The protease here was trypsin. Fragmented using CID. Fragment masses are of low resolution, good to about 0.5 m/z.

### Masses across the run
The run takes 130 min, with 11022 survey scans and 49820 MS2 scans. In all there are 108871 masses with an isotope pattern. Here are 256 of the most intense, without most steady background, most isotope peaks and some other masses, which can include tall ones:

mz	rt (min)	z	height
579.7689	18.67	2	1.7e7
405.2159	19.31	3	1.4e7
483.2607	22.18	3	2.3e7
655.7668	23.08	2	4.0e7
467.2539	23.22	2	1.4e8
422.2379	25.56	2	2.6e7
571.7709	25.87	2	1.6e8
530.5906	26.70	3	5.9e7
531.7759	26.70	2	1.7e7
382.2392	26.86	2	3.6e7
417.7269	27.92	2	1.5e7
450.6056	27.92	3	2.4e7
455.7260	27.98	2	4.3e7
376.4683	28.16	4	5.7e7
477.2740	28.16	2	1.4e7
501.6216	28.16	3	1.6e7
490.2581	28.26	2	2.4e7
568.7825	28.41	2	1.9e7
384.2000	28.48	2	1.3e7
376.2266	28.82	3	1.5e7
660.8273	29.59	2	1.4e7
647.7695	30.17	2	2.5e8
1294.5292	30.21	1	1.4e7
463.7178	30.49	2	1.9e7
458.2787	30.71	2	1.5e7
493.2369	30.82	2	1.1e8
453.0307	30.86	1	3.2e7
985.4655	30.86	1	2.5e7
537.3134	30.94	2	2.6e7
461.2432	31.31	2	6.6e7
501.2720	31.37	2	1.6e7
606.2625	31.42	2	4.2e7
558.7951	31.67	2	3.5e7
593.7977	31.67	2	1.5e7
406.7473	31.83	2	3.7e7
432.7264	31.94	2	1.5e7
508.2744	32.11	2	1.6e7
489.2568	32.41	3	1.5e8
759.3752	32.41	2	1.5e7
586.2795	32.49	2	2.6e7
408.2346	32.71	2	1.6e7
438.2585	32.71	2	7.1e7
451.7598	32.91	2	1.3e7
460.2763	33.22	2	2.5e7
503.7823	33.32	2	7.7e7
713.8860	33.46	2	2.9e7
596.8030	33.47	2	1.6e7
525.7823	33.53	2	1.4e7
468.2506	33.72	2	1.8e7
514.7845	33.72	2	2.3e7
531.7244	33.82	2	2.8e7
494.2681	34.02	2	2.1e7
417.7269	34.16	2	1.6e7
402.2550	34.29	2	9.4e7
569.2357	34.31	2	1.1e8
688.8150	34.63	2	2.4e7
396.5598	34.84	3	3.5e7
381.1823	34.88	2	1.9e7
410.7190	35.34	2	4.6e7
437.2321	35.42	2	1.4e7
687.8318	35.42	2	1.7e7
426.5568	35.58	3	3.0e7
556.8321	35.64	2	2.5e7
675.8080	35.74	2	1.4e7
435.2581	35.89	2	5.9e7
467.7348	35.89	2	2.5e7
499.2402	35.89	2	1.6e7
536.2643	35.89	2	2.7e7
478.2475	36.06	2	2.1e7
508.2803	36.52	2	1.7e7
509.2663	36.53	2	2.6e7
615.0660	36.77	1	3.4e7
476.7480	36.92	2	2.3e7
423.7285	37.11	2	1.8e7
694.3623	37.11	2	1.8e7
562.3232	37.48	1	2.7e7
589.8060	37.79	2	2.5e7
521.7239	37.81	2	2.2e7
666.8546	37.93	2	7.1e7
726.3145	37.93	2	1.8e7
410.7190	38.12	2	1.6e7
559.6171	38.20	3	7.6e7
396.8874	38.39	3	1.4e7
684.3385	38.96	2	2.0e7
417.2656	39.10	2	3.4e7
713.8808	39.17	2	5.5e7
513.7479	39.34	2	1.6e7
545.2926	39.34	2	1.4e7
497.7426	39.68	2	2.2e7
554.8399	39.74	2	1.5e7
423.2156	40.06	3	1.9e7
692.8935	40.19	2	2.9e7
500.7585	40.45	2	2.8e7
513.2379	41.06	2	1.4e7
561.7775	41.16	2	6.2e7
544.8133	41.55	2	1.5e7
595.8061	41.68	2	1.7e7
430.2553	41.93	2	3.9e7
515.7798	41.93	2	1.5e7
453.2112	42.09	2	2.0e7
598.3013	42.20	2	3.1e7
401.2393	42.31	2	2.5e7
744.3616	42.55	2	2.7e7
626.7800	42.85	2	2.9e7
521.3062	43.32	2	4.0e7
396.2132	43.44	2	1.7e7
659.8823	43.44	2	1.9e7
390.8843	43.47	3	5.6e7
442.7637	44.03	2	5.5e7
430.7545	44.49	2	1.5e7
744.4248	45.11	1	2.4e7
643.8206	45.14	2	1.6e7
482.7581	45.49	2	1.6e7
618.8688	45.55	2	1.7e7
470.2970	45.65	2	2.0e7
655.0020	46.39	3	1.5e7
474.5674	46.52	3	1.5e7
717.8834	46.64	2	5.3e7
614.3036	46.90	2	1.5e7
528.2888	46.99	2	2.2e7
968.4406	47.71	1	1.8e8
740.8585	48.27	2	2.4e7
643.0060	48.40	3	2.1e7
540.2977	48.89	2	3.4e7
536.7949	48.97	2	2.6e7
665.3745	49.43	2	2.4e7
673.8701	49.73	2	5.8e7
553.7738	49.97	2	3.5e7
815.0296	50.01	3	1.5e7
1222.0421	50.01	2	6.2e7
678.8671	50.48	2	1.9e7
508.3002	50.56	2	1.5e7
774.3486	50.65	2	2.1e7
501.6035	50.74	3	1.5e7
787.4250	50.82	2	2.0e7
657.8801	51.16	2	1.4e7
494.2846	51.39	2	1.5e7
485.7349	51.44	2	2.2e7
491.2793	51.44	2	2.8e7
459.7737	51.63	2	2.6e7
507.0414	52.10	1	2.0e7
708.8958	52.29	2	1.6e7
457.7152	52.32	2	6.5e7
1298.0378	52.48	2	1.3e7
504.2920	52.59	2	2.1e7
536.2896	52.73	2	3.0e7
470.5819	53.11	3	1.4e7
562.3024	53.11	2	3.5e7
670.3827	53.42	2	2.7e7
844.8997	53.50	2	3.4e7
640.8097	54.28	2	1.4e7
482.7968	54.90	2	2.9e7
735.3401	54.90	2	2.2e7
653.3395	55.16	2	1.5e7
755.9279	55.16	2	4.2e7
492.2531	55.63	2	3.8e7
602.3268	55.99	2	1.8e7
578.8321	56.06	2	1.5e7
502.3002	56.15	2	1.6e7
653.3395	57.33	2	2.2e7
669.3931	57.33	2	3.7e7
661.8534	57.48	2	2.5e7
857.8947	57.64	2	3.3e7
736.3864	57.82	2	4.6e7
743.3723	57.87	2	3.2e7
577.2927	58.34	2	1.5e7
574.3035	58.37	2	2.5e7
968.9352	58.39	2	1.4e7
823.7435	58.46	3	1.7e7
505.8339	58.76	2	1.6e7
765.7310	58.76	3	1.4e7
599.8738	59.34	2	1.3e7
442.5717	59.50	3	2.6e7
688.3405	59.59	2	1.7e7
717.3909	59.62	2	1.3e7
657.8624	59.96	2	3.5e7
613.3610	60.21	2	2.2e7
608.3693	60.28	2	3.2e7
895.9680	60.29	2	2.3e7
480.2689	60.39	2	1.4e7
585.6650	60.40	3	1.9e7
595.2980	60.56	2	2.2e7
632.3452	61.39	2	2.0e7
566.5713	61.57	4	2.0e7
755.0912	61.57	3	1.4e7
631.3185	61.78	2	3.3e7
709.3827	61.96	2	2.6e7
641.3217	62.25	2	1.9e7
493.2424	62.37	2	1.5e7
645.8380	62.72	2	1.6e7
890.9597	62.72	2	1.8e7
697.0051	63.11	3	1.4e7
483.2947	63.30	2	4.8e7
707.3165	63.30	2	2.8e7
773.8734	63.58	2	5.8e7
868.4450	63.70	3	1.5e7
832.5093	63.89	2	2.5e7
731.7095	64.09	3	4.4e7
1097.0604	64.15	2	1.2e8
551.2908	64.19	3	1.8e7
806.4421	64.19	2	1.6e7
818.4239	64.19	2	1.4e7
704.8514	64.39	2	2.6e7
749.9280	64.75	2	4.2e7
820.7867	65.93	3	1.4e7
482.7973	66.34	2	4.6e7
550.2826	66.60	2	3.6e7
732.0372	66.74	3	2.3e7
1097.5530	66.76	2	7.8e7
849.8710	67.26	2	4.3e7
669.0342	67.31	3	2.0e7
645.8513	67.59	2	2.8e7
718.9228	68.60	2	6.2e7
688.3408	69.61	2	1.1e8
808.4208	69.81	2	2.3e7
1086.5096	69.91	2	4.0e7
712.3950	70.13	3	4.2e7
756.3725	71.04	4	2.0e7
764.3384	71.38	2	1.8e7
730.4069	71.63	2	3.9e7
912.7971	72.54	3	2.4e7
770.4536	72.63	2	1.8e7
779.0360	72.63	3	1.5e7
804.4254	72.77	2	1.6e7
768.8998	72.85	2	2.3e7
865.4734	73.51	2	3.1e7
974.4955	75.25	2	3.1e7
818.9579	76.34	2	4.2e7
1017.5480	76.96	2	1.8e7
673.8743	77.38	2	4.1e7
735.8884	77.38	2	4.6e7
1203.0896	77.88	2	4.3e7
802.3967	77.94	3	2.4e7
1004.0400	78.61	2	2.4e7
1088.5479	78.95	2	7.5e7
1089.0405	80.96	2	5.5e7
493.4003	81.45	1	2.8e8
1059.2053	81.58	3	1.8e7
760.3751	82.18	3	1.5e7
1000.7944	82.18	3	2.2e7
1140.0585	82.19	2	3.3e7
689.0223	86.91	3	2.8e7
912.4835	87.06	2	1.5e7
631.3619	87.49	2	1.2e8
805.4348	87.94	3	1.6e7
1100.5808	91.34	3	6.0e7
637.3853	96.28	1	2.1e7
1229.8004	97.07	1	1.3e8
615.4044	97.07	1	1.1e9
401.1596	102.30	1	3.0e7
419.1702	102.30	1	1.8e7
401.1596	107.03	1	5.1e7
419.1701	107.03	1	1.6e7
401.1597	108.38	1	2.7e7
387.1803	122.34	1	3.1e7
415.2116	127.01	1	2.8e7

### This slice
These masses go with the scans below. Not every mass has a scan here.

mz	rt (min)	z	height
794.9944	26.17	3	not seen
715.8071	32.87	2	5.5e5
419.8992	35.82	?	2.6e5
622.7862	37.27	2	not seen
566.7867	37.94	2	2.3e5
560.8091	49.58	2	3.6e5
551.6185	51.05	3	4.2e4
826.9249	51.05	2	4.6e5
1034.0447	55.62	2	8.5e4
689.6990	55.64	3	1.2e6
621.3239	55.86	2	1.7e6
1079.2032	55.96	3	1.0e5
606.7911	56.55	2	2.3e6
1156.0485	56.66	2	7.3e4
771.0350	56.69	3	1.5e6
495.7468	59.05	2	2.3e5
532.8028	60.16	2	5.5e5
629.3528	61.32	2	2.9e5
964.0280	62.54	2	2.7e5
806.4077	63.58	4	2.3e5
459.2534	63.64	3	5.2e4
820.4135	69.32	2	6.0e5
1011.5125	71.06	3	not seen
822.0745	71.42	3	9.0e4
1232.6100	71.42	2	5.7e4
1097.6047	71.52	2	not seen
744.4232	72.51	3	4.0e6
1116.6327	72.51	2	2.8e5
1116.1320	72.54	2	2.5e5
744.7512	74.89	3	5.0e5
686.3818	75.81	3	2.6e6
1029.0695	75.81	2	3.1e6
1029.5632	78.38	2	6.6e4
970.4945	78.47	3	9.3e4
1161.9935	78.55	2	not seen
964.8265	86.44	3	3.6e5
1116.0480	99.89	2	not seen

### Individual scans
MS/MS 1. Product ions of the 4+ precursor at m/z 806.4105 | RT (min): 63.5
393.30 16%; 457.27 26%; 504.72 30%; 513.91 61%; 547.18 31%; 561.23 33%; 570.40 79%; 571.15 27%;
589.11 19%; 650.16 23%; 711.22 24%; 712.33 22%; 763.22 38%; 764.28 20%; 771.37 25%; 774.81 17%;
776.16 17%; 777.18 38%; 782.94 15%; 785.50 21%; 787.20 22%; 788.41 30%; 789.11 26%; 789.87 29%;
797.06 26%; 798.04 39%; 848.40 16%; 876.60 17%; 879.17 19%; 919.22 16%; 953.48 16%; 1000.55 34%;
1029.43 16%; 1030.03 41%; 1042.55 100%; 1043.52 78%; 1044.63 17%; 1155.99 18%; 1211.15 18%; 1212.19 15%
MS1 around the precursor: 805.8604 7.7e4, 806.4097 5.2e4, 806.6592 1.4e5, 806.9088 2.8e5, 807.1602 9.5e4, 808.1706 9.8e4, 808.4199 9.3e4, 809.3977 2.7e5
Explained peaks: 650.16 y5, 763.22 y6 +L, 876.60 y7 +I, 848.40 y14 2+, 1042.55 y17 2+ +PYK, 1155.99 y19 2+ +LI, 1029.43 y27 3+, 589.11 b6, 393.30 b8 2+ +PV, 457.27 b9 2+ +Q, 513.91 b10 2+ +L, 570.40 b11 2+ +I, 711.22 b19 3+, 571.15 b6-H2O
Candidates, best first:
* HSVAGHPVQLIPYKPDEFDESILWTESK | probable, 90%

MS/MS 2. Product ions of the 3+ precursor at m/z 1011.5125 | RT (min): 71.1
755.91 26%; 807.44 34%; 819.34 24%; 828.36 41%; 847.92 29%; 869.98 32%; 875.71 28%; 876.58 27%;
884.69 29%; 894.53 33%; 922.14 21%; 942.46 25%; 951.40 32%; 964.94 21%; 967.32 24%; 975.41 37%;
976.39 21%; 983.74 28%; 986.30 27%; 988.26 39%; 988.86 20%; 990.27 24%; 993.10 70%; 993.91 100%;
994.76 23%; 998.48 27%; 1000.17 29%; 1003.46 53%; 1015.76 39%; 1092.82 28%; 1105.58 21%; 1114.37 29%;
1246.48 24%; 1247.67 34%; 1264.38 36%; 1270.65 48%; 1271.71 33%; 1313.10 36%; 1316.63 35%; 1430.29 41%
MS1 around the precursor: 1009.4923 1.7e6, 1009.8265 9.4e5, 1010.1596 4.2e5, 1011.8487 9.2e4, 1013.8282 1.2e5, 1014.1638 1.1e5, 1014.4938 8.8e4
Explained peaks: 807.44 y7, 1003.46 y9 +PV, 1246.48 y11 +NE, 828.36 b15 2+, 951.40 b17 2+ +MN, 1015.76 b18 2+ +E, 1264.38 b23 2+, 819.34 b15-H2O 2+
Candidates, best first:
* QNTTVDKPEEATVIEMNEPVSLTFALR | probable, 90%

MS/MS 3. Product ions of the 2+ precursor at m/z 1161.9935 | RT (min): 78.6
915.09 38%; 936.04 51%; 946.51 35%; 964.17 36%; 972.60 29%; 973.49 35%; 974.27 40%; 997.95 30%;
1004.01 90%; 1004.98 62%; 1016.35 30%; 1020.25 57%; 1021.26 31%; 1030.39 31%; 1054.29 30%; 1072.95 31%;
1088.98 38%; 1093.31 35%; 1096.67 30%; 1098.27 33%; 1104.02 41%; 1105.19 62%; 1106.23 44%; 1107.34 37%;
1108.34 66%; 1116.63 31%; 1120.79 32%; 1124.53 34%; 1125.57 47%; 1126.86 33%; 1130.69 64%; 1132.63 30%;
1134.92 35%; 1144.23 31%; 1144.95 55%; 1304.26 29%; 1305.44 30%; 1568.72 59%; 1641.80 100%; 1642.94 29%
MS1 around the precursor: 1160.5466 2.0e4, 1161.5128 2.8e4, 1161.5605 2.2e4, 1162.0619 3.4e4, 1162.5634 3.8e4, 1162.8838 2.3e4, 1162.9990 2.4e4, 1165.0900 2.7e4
Explained peaks: 1020.25 y8, 915.09 b9, 1030.39 b10 +D, 1021.26 y8 13C
Candidates, best first:
* GGDTIWGDLDWSPEEDYDPR | uncertain, 50%
* none of these | uncertain, 50%

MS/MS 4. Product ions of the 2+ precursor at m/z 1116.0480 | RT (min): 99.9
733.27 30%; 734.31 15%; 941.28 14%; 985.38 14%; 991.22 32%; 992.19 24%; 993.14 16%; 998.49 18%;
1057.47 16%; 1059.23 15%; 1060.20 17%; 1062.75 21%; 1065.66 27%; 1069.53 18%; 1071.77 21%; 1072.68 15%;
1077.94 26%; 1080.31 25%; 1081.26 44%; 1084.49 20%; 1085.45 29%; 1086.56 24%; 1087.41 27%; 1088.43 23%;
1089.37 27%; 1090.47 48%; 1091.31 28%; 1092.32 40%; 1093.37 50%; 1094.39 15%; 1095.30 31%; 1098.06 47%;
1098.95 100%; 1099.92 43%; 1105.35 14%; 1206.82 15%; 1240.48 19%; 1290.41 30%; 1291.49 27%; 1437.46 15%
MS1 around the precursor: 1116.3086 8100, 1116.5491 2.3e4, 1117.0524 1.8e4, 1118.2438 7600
Explained peaks: 733.27 y7, 991.22 y9 +EE, 1290.41 y12 +GEI, 1437.46 y13 +F, 941.28 b8, 998.49 b9 +G, 1240.48 b11 +EI, 1087.41 y10-NH3, 734.31 y7 13C, 992.19 y9 13C, 1088.43 y10-NH3 13C, 1291.49 y12 13C
Candidates, best first:
* LLDFFSAFGEIEEGPLGFDK | probable, 90%

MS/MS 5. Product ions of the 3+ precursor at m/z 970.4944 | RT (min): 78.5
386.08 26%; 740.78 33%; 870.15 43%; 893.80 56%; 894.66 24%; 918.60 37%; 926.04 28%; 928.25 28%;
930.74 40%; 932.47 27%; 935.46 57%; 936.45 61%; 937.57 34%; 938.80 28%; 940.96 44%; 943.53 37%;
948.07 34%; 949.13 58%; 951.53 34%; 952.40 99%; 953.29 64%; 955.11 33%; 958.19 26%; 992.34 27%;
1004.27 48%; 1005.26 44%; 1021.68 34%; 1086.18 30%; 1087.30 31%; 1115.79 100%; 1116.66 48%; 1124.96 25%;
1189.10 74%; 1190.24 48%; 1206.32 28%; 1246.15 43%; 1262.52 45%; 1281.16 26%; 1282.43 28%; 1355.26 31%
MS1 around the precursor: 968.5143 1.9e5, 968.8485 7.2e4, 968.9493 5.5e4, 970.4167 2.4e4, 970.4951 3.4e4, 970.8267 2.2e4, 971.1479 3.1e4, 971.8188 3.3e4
Explained peaks: 935.46 y8, 740.78 y14 2+, 1021.68 y19 2+, 1087.30 y20 2+ +M, 1115.79 y21 2+ +G, 1189.10 y22 2+ +M(+15.99), 1281.16 y24 2+ +AL, 930.74 b18 2+
Candidates, best first:
* FAEALM(+15.99)GMGYELVSGGTENHLVLVNLK at M+1 | favoured, 80%
* FAEALMGM(+15.99)GYELVSGGTENHLVLVNLK at M+1 | outside chance, 10%
Positional isomers that this scan does not fully resolve.

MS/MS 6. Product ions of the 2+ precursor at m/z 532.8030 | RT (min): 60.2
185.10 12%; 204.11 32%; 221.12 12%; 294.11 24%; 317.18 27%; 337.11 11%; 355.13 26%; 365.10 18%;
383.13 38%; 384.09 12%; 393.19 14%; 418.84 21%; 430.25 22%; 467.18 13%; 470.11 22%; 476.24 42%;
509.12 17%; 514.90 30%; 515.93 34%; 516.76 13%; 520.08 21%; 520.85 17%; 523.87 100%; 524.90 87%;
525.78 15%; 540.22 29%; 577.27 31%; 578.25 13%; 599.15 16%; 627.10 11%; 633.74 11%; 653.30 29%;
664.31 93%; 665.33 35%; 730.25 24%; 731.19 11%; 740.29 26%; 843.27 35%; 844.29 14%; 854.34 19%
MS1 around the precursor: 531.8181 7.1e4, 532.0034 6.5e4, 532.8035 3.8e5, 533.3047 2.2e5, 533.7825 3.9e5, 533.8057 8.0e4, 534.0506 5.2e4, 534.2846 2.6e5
Explained peaks: 204.11 y2 +GK, 317.18 y3 +L, 430.25 y4 +L, 577.27 y5 +F, 664.31 y6 +S, 383.13 b4-H2O, 470.11 b5-H2O, 730.25 b7-H2O, 523.87 prec-H2O 2+, 384.09 b4-H2O 13C, 578.25 y5 13C, 665.33 y6 13C, 731.19 b7-H2O 13C
Candidates, best first:
* EASISFLLGK | secure, 98%

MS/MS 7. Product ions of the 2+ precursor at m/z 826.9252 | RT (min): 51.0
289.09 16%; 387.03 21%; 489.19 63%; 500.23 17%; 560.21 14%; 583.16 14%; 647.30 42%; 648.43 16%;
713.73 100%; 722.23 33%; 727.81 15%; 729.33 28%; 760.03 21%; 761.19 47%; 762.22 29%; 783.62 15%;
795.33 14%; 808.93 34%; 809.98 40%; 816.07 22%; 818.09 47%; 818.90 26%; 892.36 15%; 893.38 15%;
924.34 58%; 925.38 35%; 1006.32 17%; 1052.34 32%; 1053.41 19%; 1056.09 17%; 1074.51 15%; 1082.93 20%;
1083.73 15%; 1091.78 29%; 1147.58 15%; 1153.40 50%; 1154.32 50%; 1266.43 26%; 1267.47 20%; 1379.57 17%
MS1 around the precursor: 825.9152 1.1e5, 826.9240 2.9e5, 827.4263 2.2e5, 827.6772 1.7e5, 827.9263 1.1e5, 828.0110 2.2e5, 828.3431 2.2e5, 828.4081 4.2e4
Explained peaks: 289.09 y2 +NR, 489.19 y4 +SL, 560.21 y5 +A, 647.30 y6 +S, 761.19 y7 +N, 924.34 y8 +Y, 1052.34 y9 +Q, 1153.40 y10 +T, 1266.43 y11 +L, 1379.57 y12 +I, 387.03 b3 +IC(+57.02)I, 500.23 b4 +L, 729.33 b6 +TQ, 892.36 b7 +Y, 1006.32 b8 +N, 583.16 b5-H2O, 818.09 prec-H2O 2+, 648.43 y6 13C, 762.22 y7 13C, 925.38 y8 13C, 1053.41 y9 13C, 1267.47 y11 13C
Candidates, best first:
* IC(+57.02)ILTQYNSASLNR | secure, 99%

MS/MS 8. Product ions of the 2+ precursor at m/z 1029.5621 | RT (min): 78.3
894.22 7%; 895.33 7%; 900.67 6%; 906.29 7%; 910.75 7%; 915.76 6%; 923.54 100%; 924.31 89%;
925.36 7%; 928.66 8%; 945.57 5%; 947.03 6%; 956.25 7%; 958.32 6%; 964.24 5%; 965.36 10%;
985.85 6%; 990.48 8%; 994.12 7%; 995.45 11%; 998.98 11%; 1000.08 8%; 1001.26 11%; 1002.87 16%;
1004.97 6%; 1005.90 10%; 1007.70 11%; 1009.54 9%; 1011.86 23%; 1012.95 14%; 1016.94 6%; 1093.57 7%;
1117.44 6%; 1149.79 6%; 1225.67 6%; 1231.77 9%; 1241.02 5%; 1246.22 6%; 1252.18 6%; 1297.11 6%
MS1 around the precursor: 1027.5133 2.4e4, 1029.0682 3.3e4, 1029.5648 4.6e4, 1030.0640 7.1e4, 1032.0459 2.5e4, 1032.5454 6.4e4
Explained peaks: -
Candidates, best first: no peptide assigned

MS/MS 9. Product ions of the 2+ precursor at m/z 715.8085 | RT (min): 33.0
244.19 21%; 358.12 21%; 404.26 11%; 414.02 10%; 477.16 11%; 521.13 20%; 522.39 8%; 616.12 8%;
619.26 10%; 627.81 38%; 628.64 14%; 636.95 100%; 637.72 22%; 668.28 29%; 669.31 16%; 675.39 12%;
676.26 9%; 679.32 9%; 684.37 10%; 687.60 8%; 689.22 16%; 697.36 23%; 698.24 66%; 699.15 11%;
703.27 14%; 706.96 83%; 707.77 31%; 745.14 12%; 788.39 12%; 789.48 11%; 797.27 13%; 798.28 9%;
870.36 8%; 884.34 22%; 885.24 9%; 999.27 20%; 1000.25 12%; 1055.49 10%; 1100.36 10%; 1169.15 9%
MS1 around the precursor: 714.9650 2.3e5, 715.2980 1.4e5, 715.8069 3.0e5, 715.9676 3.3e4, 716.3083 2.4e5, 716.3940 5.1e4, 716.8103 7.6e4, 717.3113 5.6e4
Explained peaks: 244.19 y2 +PK, 358.12 y3 +N, 521.13 y4 +Y, 668.28 y5 +F, 797.27 y6 +E, 884.34 y7 +S, 999.27 y8 +D, 1100.36 y9 +T, 636.95 y11 2+ +N(+0.98)G, 627.81 y11-H2O 2+, 414.02 b5-H2O, 616.12 b7-H2O, 745.14 b8-H2O, 706.96 prec-H2O 2+, 669.31 y5 13C, 885.24 y7 13C, 1000.25 y8 13C
Candidates, best first:
* GTN(+0.98)GTDSEFYNPK | secure, 98%

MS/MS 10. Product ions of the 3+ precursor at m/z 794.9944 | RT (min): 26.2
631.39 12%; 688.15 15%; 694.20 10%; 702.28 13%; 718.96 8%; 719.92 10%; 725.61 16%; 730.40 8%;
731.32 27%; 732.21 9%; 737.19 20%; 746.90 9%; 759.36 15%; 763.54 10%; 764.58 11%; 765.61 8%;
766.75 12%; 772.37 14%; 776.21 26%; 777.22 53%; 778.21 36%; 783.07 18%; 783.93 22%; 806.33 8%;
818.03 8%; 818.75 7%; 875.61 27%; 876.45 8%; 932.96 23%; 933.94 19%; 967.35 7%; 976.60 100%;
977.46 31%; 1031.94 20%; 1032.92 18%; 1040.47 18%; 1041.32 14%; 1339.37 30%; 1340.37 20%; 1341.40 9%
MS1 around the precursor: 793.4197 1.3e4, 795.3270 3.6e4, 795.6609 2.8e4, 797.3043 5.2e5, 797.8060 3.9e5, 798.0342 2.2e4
Explained peaks: 772.37 y7, 631.39 y11 2+, 818.03 y14 2+ +C(+57.02)NV, 875.61 y15 2+ +D, 932.96 y16 2+ +D, 1040.47 y18 2+ +QS, 694.20 y18 3+, 737.19 y19 3+ +E, 806.33 b14 2+, 731.32 b7-H2O or y19-H2O 3+, 976.60 y17 2+ or b17 2+
Candidates, best first:
* SSEQSDDC(+57.02)NVEEC(+57.02)APDKEVGK | probable, 90%

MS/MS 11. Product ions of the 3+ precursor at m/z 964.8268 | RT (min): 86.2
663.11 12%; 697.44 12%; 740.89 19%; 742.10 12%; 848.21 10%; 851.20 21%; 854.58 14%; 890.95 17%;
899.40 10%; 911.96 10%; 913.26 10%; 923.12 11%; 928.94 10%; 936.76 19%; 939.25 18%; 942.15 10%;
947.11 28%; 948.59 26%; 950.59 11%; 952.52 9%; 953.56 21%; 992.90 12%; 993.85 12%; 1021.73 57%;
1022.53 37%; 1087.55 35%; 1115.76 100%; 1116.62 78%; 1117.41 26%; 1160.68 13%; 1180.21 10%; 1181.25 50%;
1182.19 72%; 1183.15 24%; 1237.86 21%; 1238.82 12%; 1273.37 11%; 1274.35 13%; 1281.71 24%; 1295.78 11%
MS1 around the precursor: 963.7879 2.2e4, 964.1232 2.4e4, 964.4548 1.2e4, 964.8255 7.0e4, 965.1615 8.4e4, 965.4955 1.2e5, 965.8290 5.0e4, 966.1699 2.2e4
Explained peaks: 697.44 y13 2+, 740.89 y14 2+ +S, 911.96 y17 2+ +ELV, 992.90 y18 2+ +Y, 1021.73 y19 2+ +G, 1087.55 y20 2+ +M, 1115.76 y21 2+ +G, 1181.25 y22 2+ +M, 1237.86 y23 2+ +L, 1273.37 y24 2+ +A, 851.20 b8, 1160.68 y10-H2O
Candidates, best first:
* FAEALMGMGYELVSGGTENHLVLVNLK | probable, 90%

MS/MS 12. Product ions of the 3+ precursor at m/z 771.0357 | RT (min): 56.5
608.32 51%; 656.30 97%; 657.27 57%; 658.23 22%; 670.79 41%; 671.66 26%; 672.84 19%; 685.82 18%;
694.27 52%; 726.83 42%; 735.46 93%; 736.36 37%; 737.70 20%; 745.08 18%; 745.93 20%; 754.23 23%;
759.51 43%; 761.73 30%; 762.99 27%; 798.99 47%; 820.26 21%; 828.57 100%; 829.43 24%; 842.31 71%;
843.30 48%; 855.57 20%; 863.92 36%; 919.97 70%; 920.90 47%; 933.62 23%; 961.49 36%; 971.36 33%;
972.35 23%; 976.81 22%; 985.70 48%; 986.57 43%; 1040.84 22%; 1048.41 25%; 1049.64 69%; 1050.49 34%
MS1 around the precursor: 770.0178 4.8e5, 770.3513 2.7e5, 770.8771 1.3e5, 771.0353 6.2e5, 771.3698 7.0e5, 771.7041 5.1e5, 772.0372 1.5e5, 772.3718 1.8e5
Explained peaks: 656.30 y6, 842.31 y8 +GE, 971.36 y9 +E, 608.32 y11 2+ +PF, 798.99 y14 2+ +DHE, 919.97 y16 2+ +IE, 985.70 y17 2+ +M, 1049.64 y18 2+ +Q, 670.79 b11 2+, 735.46 b12 2+ +E, 828.57 b14 2+ +GE, 933.62 b16 2+ +PL, 843.30 y8 13C, 972.35 y9 13C
Candidates, best first:
* VNQMIEDHEPFEGEPLLDAK | secure, 99%

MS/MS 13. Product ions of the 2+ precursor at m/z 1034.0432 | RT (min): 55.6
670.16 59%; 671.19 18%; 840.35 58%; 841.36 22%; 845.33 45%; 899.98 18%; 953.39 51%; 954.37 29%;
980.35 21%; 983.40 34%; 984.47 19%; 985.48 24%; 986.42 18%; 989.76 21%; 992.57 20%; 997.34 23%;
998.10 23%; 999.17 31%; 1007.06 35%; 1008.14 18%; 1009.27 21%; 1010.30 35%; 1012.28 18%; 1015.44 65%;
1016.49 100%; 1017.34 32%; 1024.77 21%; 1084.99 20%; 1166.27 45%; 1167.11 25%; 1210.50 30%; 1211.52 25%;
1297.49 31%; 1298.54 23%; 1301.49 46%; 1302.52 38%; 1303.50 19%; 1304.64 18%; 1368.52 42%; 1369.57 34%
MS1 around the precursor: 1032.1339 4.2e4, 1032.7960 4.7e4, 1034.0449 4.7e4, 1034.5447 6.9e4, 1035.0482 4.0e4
Explained peaks: 670.16 y5, 953.39 y8 +LGI, 1210.50 y11 +GTV, 1297.49 y12 +S, 1368.52 y13 +A, 1015.44 b11, 997.34 b11-H2O, 840.35 y7 or b9-NH3, 1024.77 prec-H2O 2+, 671.19 y5 13C, 954.37 y8 13C, 1211.52 y11 13C, 1298.54 y12 13C, 1369.57 y13 13C
Candidates, best first:
* LNTVSAIASGTVLGIHEDNR | probable, 90%

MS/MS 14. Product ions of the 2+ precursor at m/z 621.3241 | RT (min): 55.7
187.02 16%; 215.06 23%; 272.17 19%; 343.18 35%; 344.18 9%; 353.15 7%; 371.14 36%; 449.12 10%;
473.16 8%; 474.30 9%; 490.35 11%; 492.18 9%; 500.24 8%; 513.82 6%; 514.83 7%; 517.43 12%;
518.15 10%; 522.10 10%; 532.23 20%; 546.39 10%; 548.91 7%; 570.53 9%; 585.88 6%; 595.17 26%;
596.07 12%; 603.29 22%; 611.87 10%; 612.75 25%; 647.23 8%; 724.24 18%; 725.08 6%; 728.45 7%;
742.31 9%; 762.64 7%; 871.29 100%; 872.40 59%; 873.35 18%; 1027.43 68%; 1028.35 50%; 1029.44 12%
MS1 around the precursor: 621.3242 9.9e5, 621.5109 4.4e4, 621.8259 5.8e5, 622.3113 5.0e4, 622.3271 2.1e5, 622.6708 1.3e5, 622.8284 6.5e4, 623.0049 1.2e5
Explained peaks: 595.17 y5, 724.24 y6 +E, 871.29 y7 +F, 1027.43 y9 +GV, 215.06 b2 +TL, 272.17 b3 +G, 371.14 b4 +V, 518.15 b5 +F, 647.23 b6 +E, 353.15 b4-H2O, 500.24 b5-H2O, 187.02 a2, 343.18 a4, 596.07 y5 13C, 725.08 y6 13C, 872.40 y7 13C, 1028.35 y9 13C
Candidates, best first:
* TLGVFEN(+0.98)GIYK | probable, 95%

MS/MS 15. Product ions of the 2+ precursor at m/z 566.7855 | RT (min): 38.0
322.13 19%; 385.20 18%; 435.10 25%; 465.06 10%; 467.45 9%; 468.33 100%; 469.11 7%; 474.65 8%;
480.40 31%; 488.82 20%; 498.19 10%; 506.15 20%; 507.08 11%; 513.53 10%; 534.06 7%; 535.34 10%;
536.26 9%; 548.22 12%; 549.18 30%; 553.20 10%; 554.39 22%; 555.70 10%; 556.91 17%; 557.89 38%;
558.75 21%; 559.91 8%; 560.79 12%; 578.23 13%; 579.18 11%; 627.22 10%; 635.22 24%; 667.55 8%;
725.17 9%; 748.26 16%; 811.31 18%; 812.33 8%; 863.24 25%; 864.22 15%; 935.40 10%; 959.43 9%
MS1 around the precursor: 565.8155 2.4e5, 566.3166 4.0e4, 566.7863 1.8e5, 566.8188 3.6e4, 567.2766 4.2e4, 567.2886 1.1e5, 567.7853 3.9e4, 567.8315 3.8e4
Explained peaks: 435.10 y4, 506.15 y5 +A, 635.22 y6 +E, 748.26 y7 +L, 863.24 y8 +D, 488.82 y9 2+ +I, 385.20 b4, 498.19 b5 +L, 627.22 b6 +E, 557.89 prec-H2O 2+, 864.22 y8 13C
Candidates, best first:
* VGIDLEAGAC(+57.02)K | secure, 99%

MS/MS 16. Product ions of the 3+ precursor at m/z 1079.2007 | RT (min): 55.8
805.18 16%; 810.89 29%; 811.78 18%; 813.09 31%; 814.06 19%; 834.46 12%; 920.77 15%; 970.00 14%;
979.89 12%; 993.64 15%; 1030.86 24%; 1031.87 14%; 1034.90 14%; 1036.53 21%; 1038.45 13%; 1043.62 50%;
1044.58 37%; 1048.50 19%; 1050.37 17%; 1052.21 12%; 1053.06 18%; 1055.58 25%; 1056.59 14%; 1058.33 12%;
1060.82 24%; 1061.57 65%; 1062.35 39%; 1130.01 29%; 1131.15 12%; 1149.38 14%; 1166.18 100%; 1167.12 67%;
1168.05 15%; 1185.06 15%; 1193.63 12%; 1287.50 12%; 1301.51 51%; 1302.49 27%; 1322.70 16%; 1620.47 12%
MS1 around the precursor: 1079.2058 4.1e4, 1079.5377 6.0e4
Explained peaks: 1301.51 y11, 979.89 y18 2+, 1130.01 y21 2+ +GDE, 1287.50 y24 2+ +TNV, 1322.70 y25 2+ +A, 920.77 y26 3+ +D, 1149.38 b11, 1302.49 y11 13C
Candidates, best first:
* KYGQDATNVGDEGGFAPNIQEN(+0.98)KEGLELLK | uncertain, 60%
* KYGQDATNVGDEGGFAPNIQ(+0.98)ENKEGLELLK | outside chance, 5%
* KYGQDATNVGDEGGFAPN(+0.98)IQENKEGLELLK | outside chance, 5%
* none of these | outside chance, 30%
Positional isomers that this scan does not fully resolve.

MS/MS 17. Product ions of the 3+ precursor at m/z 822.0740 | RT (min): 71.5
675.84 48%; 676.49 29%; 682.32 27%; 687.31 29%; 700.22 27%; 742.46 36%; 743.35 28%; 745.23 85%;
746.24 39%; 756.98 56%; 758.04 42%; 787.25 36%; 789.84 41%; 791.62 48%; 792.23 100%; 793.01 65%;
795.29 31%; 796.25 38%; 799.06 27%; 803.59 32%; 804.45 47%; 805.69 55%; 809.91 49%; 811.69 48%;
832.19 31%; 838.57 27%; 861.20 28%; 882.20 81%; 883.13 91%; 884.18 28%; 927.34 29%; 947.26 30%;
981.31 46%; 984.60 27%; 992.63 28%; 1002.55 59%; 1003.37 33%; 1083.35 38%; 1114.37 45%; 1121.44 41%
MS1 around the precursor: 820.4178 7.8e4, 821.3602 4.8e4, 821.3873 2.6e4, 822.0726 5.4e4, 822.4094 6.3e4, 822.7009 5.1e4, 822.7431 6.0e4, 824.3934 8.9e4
Explained peaks: 882.20 y7, 981.31 y8 +V, 675.84 y12 2+, 789.84 y14 2+ +DL, 883.13 y16 2+ +SV, 700.22 b7, 787.25 b8 +S, 1114.37 b11 +VDL, 742.46 b15 2+, 792.23 b16 2+ +V, 682.32 b7-H2O
Candidates, best first:
* LGPGMMISVDLPSGQVYENTEVK | probable, 90%

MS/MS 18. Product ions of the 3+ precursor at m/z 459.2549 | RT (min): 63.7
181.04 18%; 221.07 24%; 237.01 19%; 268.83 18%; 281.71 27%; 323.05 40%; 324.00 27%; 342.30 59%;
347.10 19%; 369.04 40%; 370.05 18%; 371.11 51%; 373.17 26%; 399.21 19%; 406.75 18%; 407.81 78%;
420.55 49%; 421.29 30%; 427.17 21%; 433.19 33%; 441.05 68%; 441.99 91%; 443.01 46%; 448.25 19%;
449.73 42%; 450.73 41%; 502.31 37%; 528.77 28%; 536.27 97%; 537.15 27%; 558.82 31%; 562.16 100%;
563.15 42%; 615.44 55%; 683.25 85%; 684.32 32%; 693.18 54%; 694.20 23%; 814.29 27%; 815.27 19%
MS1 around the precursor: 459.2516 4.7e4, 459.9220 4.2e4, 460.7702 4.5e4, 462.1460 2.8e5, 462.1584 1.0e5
Explained peaks: 373.17 y3 +ILK, 536.27 y4 +Y, 268.83 y4 2+, 683.25 y5 +F, 342.30 y5 2+, 814.29 y6 +M, 407.81 y6 2+, 528.77 y8 2+ +LE, 433.19 b3 +RYL, 562.16 b4 +E, 281.71 b4 2+, 693.18 b5 +M, 347.10 b5 2+, 420.55 b6 2+ +F, 502.31 b7 2+ +Y, 558.82 b8 2+ +I, 615.44 b9 2+ +L, 537.15 y4 13C, 563.15 b4 13C, 684.32 y5 13C, 694.20 b5 13C
Candidates, best first:
* RYLEMFYILK | secure, 99%

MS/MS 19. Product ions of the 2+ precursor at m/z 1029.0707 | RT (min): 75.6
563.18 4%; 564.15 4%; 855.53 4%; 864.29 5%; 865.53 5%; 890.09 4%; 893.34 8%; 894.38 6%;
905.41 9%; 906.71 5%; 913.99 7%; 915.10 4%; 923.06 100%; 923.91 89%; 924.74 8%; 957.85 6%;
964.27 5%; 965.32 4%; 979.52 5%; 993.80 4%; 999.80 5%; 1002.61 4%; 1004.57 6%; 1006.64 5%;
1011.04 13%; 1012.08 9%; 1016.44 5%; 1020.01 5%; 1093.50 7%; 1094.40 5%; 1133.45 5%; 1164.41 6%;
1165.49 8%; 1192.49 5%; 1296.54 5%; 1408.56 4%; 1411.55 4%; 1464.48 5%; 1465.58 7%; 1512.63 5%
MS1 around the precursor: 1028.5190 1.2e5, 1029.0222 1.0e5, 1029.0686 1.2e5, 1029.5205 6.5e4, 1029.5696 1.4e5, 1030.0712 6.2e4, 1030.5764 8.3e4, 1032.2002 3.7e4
Explained peaks: 893.34 y8, 964.27 y9 +A, 1192.49 y11 +DL, 1464.48 y15, 923.06 y19 2+, 979.52 y20 2+ +I, 1093.50 b12, 1164.41 b13 +A, 1020.01 prec-H2O 2+, 894.38 y8 13C, 965.32 y9 13C, 1094.40 b12 13C
Candidates, best first:
* VIPGLLGGSADLASSNMTLLK | favoured, 80%
* VLPGLLGGSADLASSNMTLLK | outside chance, 10%
Leucine and isoleucine cannot be told apart here.

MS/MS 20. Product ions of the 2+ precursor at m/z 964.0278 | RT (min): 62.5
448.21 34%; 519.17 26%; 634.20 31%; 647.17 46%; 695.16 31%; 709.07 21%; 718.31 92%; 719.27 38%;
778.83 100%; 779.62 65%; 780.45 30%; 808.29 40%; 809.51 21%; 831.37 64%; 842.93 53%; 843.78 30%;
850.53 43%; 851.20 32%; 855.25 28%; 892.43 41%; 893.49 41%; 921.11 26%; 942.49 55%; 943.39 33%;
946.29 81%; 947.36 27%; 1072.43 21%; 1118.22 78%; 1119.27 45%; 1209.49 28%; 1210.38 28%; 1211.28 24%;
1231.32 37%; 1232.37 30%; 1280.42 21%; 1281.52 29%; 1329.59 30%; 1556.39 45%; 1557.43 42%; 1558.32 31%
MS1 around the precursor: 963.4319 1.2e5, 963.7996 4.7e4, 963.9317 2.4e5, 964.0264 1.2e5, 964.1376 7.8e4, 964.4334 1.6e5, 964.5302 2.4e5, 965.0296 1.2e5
Explained peaks: 448.21 y4, 519.17 y5 +A, 647.17 y6 +Q, 718.31 y7 +A, 831.37 y8 +I, 1072.43 y10 +LQ, 1329.59 y12 +QE, 850.53 y15 2+ +QLE, 855.25 b7, 1209.49 b10 +LQI, 1280.42 b11 +A, 709.07 b6-NH3, 719.27 y7 13C
Candidates, best first:
* VQQLEQELQIAQATVTK | secure, 99%

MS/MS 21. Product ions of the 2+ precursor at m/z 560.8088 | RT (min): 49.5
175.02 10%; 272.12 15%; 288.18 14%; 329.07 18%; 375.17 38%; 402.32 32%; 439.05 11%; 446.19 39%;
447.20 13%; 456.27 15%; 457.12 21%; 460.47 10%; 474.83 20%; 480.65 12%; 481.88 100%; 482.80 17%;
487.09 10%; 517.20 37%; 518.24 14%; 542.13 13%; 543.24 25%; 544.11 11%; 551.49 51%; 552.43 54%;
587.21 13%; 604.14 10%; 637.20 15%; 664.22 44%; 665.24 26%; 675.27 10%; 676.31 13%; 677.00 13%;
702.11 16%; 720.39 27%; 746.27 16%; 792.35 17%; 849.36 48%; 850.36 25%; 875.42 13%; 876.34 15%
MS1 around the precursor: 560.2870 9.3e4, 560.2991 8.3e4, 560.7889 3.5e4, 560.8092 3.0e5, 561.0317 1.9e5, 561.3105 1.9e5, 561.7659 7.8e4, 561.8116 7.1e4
Explained peaks: 175.02 y1 +R, 288.18 y2 +I, 375.17 y3 +S, 446.19 y4 +A, 517.20 y5 +A, 664.22 y6 +F, 792.35 y7 +Q, 849.36 y8 +G, 481.88 y9 2+ +I, 272.12 b3 +SAI, 329.07 b4 +G, 457.12 b5 +Q, 604.14 b6 +F, 675.27 b7 +A, 746.27 b8 +A, 439.05 b5-H2O, 587.21 b6-NH3, 551.49 prec-H2O 2+, 447.20 y4 13C, 518.24 y5 13C, 850.36 y8 13C
Candidates, best first:
* SAIGQFAASIR | secure, 99%

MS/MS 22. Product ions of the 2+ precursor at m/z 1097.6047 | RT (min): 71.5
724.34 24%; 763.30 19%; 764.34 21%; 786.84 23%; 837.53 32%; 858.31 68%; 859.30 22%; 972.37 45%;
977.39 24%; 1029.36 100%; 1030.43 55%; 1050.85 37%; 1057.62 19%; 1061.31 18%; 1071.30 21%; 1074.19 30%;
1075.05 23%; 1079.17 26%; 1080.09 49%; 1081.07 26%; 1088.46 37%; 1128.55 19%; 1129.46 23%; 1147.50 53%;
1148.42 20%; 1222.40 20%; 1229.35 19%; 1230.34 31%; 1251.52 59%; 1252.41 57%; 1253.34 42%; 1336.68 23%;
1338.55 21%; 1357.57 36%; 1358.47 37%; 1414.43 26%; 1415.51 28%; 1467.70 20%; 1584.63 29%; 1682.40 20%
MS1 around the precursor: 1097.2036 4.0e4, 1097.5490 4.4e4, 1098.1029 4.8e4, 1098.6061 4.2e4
Explained peaks: 858.31 y8, 972.37 y9 +N, 1029.36 y10 +G, 1128.55 y11 +V, 1357.57 y14 +GAT, 764.34 y16 2+ +GI, 1584.63 y17 +G, 724.34 b9, 837.53 b10 +I, 1336.68 b16, 1088.46 prec-H2O 2+, 859.30 y8 13C, 1030.43 y10 13C, 1358.47 y14 13C
Candidates, best first:
* IAAGLIAGGIGATVGNPADVAMVR | probable, 90%

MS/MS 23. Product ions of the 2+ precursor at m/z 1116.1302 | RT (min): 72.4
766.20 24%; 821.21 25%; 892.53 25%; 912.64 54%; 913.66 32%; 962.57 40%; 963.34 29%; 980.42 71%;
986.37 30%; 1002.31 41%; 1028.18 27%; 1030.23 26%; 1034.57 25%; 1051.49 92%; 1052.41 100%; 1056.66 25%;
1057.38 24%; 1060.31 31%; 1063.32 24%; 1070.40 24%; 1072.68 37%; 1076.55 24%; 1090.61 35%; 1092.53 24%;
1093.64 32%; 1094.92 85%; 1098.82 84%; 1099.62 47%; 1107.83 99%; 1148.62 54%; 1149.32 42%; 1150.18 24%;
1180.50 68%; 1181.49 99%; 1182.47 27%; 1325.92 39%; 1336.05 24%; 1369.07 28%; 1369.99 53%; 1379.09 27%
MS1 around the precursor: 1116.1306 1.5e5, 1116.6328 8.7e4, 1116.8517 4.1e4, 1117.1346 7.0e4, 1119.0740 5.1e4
Explained peaks: 1180.50 y10, 1051.49 b10, 1034.57 b10-NH3
Candidates, best first:
* RVPIVVTGNDFSTLYAPLIR | uncertain, 60%
* none of these | uncertain, 40%

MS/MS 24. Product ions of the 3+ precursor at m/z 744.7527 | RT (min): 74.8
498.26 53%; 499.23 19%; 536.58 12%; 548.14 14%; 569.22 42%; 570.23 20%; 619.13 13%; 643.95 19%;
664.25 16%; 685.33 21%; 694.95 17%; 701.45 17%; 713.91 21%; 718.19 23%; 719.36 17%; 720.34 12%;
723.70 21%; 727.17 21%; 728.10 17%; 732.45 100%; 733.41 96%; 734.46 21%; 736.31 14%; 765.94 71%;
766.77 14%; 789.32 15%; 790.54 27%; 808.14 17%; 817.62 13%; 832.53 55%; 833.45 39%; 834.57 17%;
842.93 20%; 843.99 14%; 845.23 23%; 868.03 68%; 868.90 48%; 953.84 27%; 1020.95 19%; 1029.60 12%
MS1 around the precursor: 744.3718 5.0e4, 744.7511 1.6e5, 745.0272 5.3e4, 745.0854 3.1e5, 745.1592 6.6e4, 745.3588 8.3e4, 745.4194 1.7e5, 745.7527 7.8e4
Explained peaks: 498.26 y4, 569.22 y5 +A, 732.45 y6 +Y, 664.25 b6, 643.95 b12 2+, 832.53 b15 2+ +TLY, 868.03 b16 2+ +A, 1029.60 b19 2+ or y19-H2O 2+, 499.23 y4 13C, 570.23 y5 13C
Candidates, best first:
* RVPIVVTGN(+0.98)DFSTLYAPLIR | favoured, 80%
* none of these | outside chance, 20%

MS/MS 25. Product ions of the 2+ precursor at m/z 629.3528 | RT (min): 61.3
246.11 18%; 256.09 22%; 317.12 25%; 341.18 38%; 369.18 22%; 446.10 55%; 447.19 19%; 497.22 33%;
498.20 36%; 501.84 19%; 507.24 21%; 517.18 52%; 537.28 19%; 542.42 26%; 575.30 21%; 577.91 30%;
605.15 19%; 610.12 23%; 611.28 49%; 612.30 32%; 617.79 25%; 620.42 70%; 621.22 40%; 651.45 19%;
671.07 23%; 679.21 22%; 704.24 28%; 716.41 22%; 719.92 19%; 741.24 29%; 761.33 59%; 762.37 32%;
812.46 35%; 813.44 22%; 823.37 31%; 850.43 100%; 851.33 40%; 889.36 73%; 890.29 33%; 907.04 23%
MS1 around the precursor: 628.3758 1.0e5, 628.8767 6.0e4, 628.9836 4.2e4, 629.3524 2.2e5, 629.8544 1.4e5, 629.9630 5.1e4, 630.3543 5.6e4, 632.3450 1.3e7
Explained peaks: 246.11 y2 +AR, 317.12 y3 +A, 446.10 y4 +E, 517.18 y5 +A, 761.33 y7 +MI, 889.36 y8 +Q, 501.84 y9 2+ +I, 537.28 y10 2+ +A, 256.09 b3 +LAA, 369.18 b4 +I, 497.22 b5 +Q, 741.24 b7 +MI, 812.46 b8 +A, 611.28 b6-NH3, 341.18 a4, 620.42 prec-H2O 2+, 447.19 y4 13C, 762.37 y7 13C, 813.44 b8 13C, 890.29 y8 13C
Candidates, best first:
* LAAIQMIAEAAR | secure, 99%

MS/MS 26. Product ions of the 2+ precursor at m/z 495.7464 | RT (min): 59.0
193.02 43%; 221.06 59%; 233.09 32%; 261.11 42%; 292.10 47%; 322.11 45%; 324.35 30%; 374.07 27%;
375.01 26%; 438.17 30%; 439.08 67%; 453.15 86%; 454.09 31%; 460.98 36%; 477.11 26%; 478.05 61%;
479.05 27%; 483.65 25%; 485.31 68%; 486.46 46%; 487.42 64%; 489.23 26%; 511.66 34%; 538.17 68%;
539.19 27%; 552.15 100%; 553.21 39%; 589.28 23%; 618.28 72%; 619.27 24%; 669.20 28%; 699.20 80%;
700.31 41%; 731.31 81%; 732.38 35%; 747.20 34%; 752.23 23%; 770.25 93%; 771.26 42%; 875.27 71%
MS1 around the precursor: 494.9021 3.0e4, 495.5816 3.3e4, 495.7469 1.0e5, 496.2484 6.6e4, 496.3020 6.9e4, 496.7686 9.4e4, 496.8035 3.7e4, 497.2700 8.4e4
Explained peaks: 322.11 y2 +FR, 453.15 y3 +M, 552.15 y4 +V, 699.20 y5 +F, 770.25 y6 +A, 221.06 b2 +GY, 292.10 b3 +A, 439.08 b4 +F, 538.17 b5 +V, 669.20 b6 +M, 193.02 a2, 454.09 y3 13C, 539.19 b5 13C, 553.21 y4 13C, 700.31 y5 13C, 771.26 y6 13C
Candidates, best first:
* GYAFVMFR | secure, 99%

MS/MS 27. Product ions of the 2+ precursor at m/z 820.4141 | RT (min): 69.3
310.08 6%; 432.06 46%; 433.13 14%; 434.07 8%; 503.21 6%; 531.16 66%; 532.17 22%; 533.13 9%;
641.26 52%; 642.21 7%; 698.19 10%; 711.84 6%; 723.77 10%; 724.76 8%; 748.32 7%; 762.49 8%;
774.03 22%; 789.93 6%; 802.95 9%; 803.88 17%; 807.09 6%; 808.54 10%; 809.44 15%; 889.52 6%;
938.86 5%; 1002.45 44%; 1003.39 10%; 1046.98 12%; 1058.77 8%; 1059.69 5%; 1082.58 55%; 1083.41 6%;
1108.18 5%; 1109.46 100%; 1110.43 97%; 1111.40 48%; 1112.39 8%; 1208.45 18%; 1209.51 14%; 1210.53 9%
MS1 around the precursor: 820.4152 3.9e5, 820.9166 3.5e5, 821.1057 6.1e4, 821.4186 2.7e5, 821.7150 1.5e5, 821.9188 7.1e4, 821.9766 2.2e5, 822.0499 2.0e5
Explained peaks: 310.08 y2 +YK, 1109.46 y9, 1208.45 y10 +V, 698.19 y11 2+ +W, 432.06 b3 +NMW, 531.16 b4 +V, 503.21 a4, 433.13 b3 13C, 532.17 b4 13C, 1209.51 y10 13C
Candidates, best first:
* NMWVPEYPTLVYK | probable, 90%

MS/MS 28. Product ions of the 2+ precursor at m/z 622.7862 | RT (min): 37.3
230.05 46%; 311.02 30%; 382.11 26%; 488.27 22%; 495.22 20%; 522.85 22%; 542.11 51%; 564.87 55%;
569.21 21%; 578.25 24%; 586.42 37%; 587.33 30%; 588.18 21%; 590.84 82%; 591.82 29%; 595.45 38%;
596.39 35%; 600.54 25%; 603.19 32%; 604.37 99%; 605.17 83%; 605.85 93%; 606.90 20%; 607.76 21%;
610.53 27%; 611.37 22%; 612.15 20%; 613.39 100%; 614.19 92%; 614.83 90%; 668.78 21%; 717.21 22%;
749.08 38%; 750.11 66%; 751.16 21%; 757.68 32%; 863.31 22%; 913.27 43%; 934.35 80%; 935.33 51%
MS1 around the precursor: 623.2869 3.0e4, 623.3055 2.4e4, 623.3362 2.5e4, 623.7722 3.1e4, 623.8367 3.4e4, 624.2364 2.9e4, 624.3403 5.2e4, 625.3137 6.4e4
Explained peaks: 488.27 y4, 603.19 y5 +D, 750.11 y6 +M(+15.99), 863.31 y7 +I, 934.35 y8 +A, 311.02 b2 +YM(+15.99), 382.11 b3 +A, 495.22 b4 +I, 751.16 y6 13C, 935.33 y8 13C
Candidates, best first:
* YM(+15.99)AIM(+15.99)DLEAR | secure, 99%

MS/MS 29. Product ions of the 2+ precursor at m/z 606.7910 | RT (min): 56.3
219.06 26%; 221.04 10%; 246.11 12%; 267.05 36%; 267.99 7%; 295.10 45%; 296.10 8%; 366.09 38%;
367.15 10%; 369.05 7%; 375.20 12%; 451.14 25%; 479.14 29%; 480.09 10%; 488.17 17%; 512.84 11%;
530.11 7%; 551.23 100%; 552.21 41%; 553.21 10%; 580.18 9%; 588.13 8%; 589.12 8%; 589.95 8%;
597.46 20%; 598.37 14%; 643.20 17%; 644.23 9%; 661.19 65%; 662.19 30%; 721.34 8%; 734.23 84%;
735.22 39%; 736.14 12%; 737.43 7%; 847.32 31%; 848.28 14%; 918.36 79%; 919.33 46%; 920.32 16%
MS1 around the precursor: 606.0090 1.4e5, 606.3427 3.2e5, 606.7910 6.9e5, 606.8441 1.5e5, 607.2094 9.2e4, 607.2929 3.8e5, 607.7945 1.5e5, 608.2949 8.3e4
Explained peaks: 246.11 y2 +AR, 375.20 y3 +E, 488.17 y4 +L, 734.23 y6 +MD, 847.32 y7 +I, 918.36 y8 +A, 295.10 b2 +YM, 366.09 b3 +A, 479.14 b4 +I, 267.05 a2, 451.14 a4, 367.15 b3 13C, 480.09 b4 13C, 735.22 y6 13C, 848.28 y7 13C, 919.33 y8 13C
Candidates, best first:
* YMAIMDLEAR | secure, 99%

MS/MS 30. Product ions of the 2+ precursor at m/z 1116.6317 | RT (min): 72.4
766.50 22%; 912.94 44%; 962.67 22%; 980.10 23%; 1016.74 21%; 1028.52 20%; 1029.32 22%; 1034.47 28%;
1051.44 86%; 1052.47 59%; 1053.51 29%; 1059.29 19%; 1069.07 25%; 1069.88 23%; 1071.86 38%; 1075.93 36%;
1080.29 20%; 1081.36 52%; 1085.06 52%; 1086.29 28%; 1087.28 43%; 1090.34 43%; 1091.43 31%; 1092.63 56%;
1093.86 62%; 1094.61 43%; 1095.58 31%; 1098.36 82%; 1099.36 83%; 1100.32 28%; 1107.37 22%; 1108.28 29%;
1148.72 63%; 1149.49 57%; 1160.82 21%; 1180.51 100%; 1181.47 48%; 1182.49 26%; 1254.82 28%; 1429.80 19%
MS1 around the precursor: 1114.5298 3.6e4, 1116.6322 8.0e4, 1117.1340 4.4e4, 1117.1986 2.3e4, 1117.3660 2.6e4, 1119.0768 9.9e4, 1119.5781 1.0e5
Explained peaks: 1180.51 y10, 1051.44 b10, 1034.47 b10-NH3, 1029.32 b19 2+ or y19-H2O 2+, 1107.37 prec-H2O 2+, 1052.47 b10 13C, 1181.47 y10 13C
Candidates, best first:
* RVPIVVTGNDFSTLYAPLIR at M+1 | uncertain, 40%
* none of these | uncertain, 60%

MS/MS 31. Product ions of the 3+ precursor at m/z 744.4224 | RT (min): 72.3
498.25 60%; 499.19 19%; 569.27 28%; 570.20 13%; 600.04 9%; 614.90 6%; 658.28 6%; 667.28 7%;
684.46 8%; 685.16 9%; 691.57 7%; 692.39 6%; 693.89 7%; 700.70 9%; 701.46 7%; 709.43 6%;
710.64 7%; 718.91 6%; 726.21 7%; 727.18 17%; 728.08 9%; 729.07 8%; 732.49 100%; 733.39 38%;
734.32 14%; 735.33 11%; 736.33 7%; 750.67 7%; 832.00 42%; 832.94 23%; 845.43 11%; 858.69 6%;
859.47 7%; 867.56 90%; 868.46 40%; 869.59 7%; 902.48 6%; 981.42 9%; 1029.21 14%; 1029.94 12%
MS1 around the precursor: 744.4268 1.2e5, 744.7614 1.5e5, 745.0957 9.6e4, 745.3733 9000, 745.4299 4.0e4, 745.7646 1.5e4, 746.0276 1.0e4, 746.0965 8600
Explained peaks: 498.25 y4, 569.27 y5 +A, 732.49 y6 +Y, 845.43 y7 +L, 600.04 b11 2+, 693.89 b13 2+ +ST, 832.00 b15 2+ +LY, 867.56 b16 2+ +A, 1029.21 b19 2+ or y19-H2O 2+, 499.19 y4 13C, 570.20 y5 13C, 733.39 y6 13C
Candidates, best first:
* RVPIVVTGNDFSTLYAPLIR | probable, 90%

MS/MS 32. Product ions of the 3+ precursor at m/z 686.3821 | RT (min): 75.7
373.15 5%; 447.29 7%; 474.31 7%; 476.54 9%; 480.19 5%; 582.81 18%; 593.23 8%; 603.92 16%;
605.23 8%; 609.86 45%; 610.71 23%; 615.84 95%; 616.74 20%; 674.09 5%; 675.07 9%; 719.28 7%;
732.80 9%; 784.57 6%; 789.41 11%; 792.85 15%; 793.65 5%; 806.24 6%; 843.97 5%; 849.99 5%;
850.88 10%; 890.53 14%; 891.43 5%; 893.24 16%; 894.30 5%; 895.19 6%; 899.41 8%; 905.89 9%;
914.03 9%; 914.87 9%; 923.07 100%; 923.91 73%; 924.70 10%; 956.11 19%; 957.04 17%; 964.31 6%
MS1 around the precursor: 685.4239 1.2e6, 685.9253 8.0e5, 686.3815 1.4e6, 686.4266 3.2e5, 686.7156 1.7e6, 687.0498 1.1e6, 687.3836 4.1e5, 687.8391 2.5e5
Explained peaks: 373.15 y3 +LLK, 474.31 y4 +T, 605.23 y5 +M, 719.28 y6 +N, 806.24 y7 +S, 893.24 y8 +S, 447.29 y8 2+, 964.31 y9 +A, 732.80 y15 2+, 789.41 y16 2+ +L, 923.07 y19 2+ +PGL, 480.19 b5, 593.23 b6 +L, 582.81 b13 2+, 792.85 b17 2+, 899.41 b19 2+ +TL, 956.11 b20 2+ +L, 914.03 y19-H2O 2+, 890.53 b19-H2O 2+, 894.30 y8 13C
Candidates, best first:
* VIPGLLGGSADLASSNMTLLK | probable, 85%
* VLPGLLGGSADLASSNMTLLK | outside chance, 10%
Leucine and isoleucine cannot be told apart here.

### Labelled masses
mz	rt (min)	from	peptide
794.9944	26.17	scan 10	SSEQSDDC(+57.02)NVEEC(+57.02)APDKEVGK
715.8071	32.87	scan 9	GTN(+0.98)GTDSEFYNPK
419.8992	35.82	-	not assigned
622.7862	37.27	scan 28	YM(+15.99)AIM(+15.99)DLEAR
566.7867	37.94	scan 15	VGIDLEAGAC(+57.02)K
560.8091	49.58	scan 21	SAIGQFAASIR
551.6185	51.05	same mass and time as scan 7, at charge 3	IC(+57.02)ILTQYNSASLNR
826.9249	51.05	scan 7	IC(+57.02)ILTQYNSASLNR
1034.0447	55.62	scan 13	LNTVSAIASGTVLGIHEDNR
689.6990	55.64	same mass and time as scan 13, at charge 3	LNTVSAIASGTVLGIHEDNR
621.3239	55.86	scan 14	TLGVFEN(+0.98)GIYK
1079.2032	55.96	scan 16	KYGQDATNVGDEGGFAPNIQEN(+0.98)KEGLELLK (uncertain)
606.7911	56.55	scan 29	YMAIMDLEAR
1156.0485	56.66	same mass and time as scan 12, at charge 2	VNQMIEDHEPFEGEPLLDAK
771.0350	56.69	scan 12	VNQMIEDHEPFEGEPLLDAK
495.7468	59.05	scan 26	GYAFVMFR
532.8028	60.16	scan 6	EASISFLLGK
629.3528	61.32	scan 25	LAAIQMIAEAAR
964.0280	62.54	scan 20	VQQLEQELQIAQATVTK
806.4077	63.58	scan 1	HSVAGHPVQLIPYKPDEFDESILWTESK
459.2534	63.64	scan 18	RYLEMFYILK
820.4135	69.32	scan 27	NMWVPEYPTLVYK
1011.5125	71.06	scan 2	QNTTVDKPEEATVIEMNEPVSLTFALR
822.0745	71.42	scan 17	LGPGMMISVDLPSGQVYENTEVK
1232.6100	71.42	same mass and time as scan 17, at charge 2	LGPGMMISVDLPSGQVYENTEVK
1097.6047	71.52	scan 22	IAAGLIAGGIGATVGNPADVAMVR
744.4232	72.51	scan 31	RVPIVVTGNDFSTLYAPLIR
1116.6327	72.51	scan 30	RVPIVVTGNDFSTLYAPLIR at M+1 (only a guess)
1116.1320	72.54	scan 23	RVPIVVTGNDFSTLYAPLIR (uncertain)
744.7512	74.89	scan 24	RVPIVVTGN(+0.98)DFSTLYAPLIR (uncertain)
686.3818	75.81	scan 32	VIPGLLGGSADLASSNMTLLK
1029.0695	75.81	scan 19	VIPGLLGGSADLASSNMTLLK (I or L uncertain)
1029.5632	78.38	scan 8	not assigned
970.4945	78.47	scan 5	FAEALM(+15.99)GMGYELVSGGTENHLVLVNLK at M+1 (site uncertain)
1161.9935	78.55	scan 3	GGDTIWGDLDWSPEEDYDPR (uncertain)
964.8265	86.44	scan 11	FAEALMGMGYELVSGGTENHLVLVNLK
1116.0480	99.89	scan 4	LLDFFSAFGEIEEGPLGFDK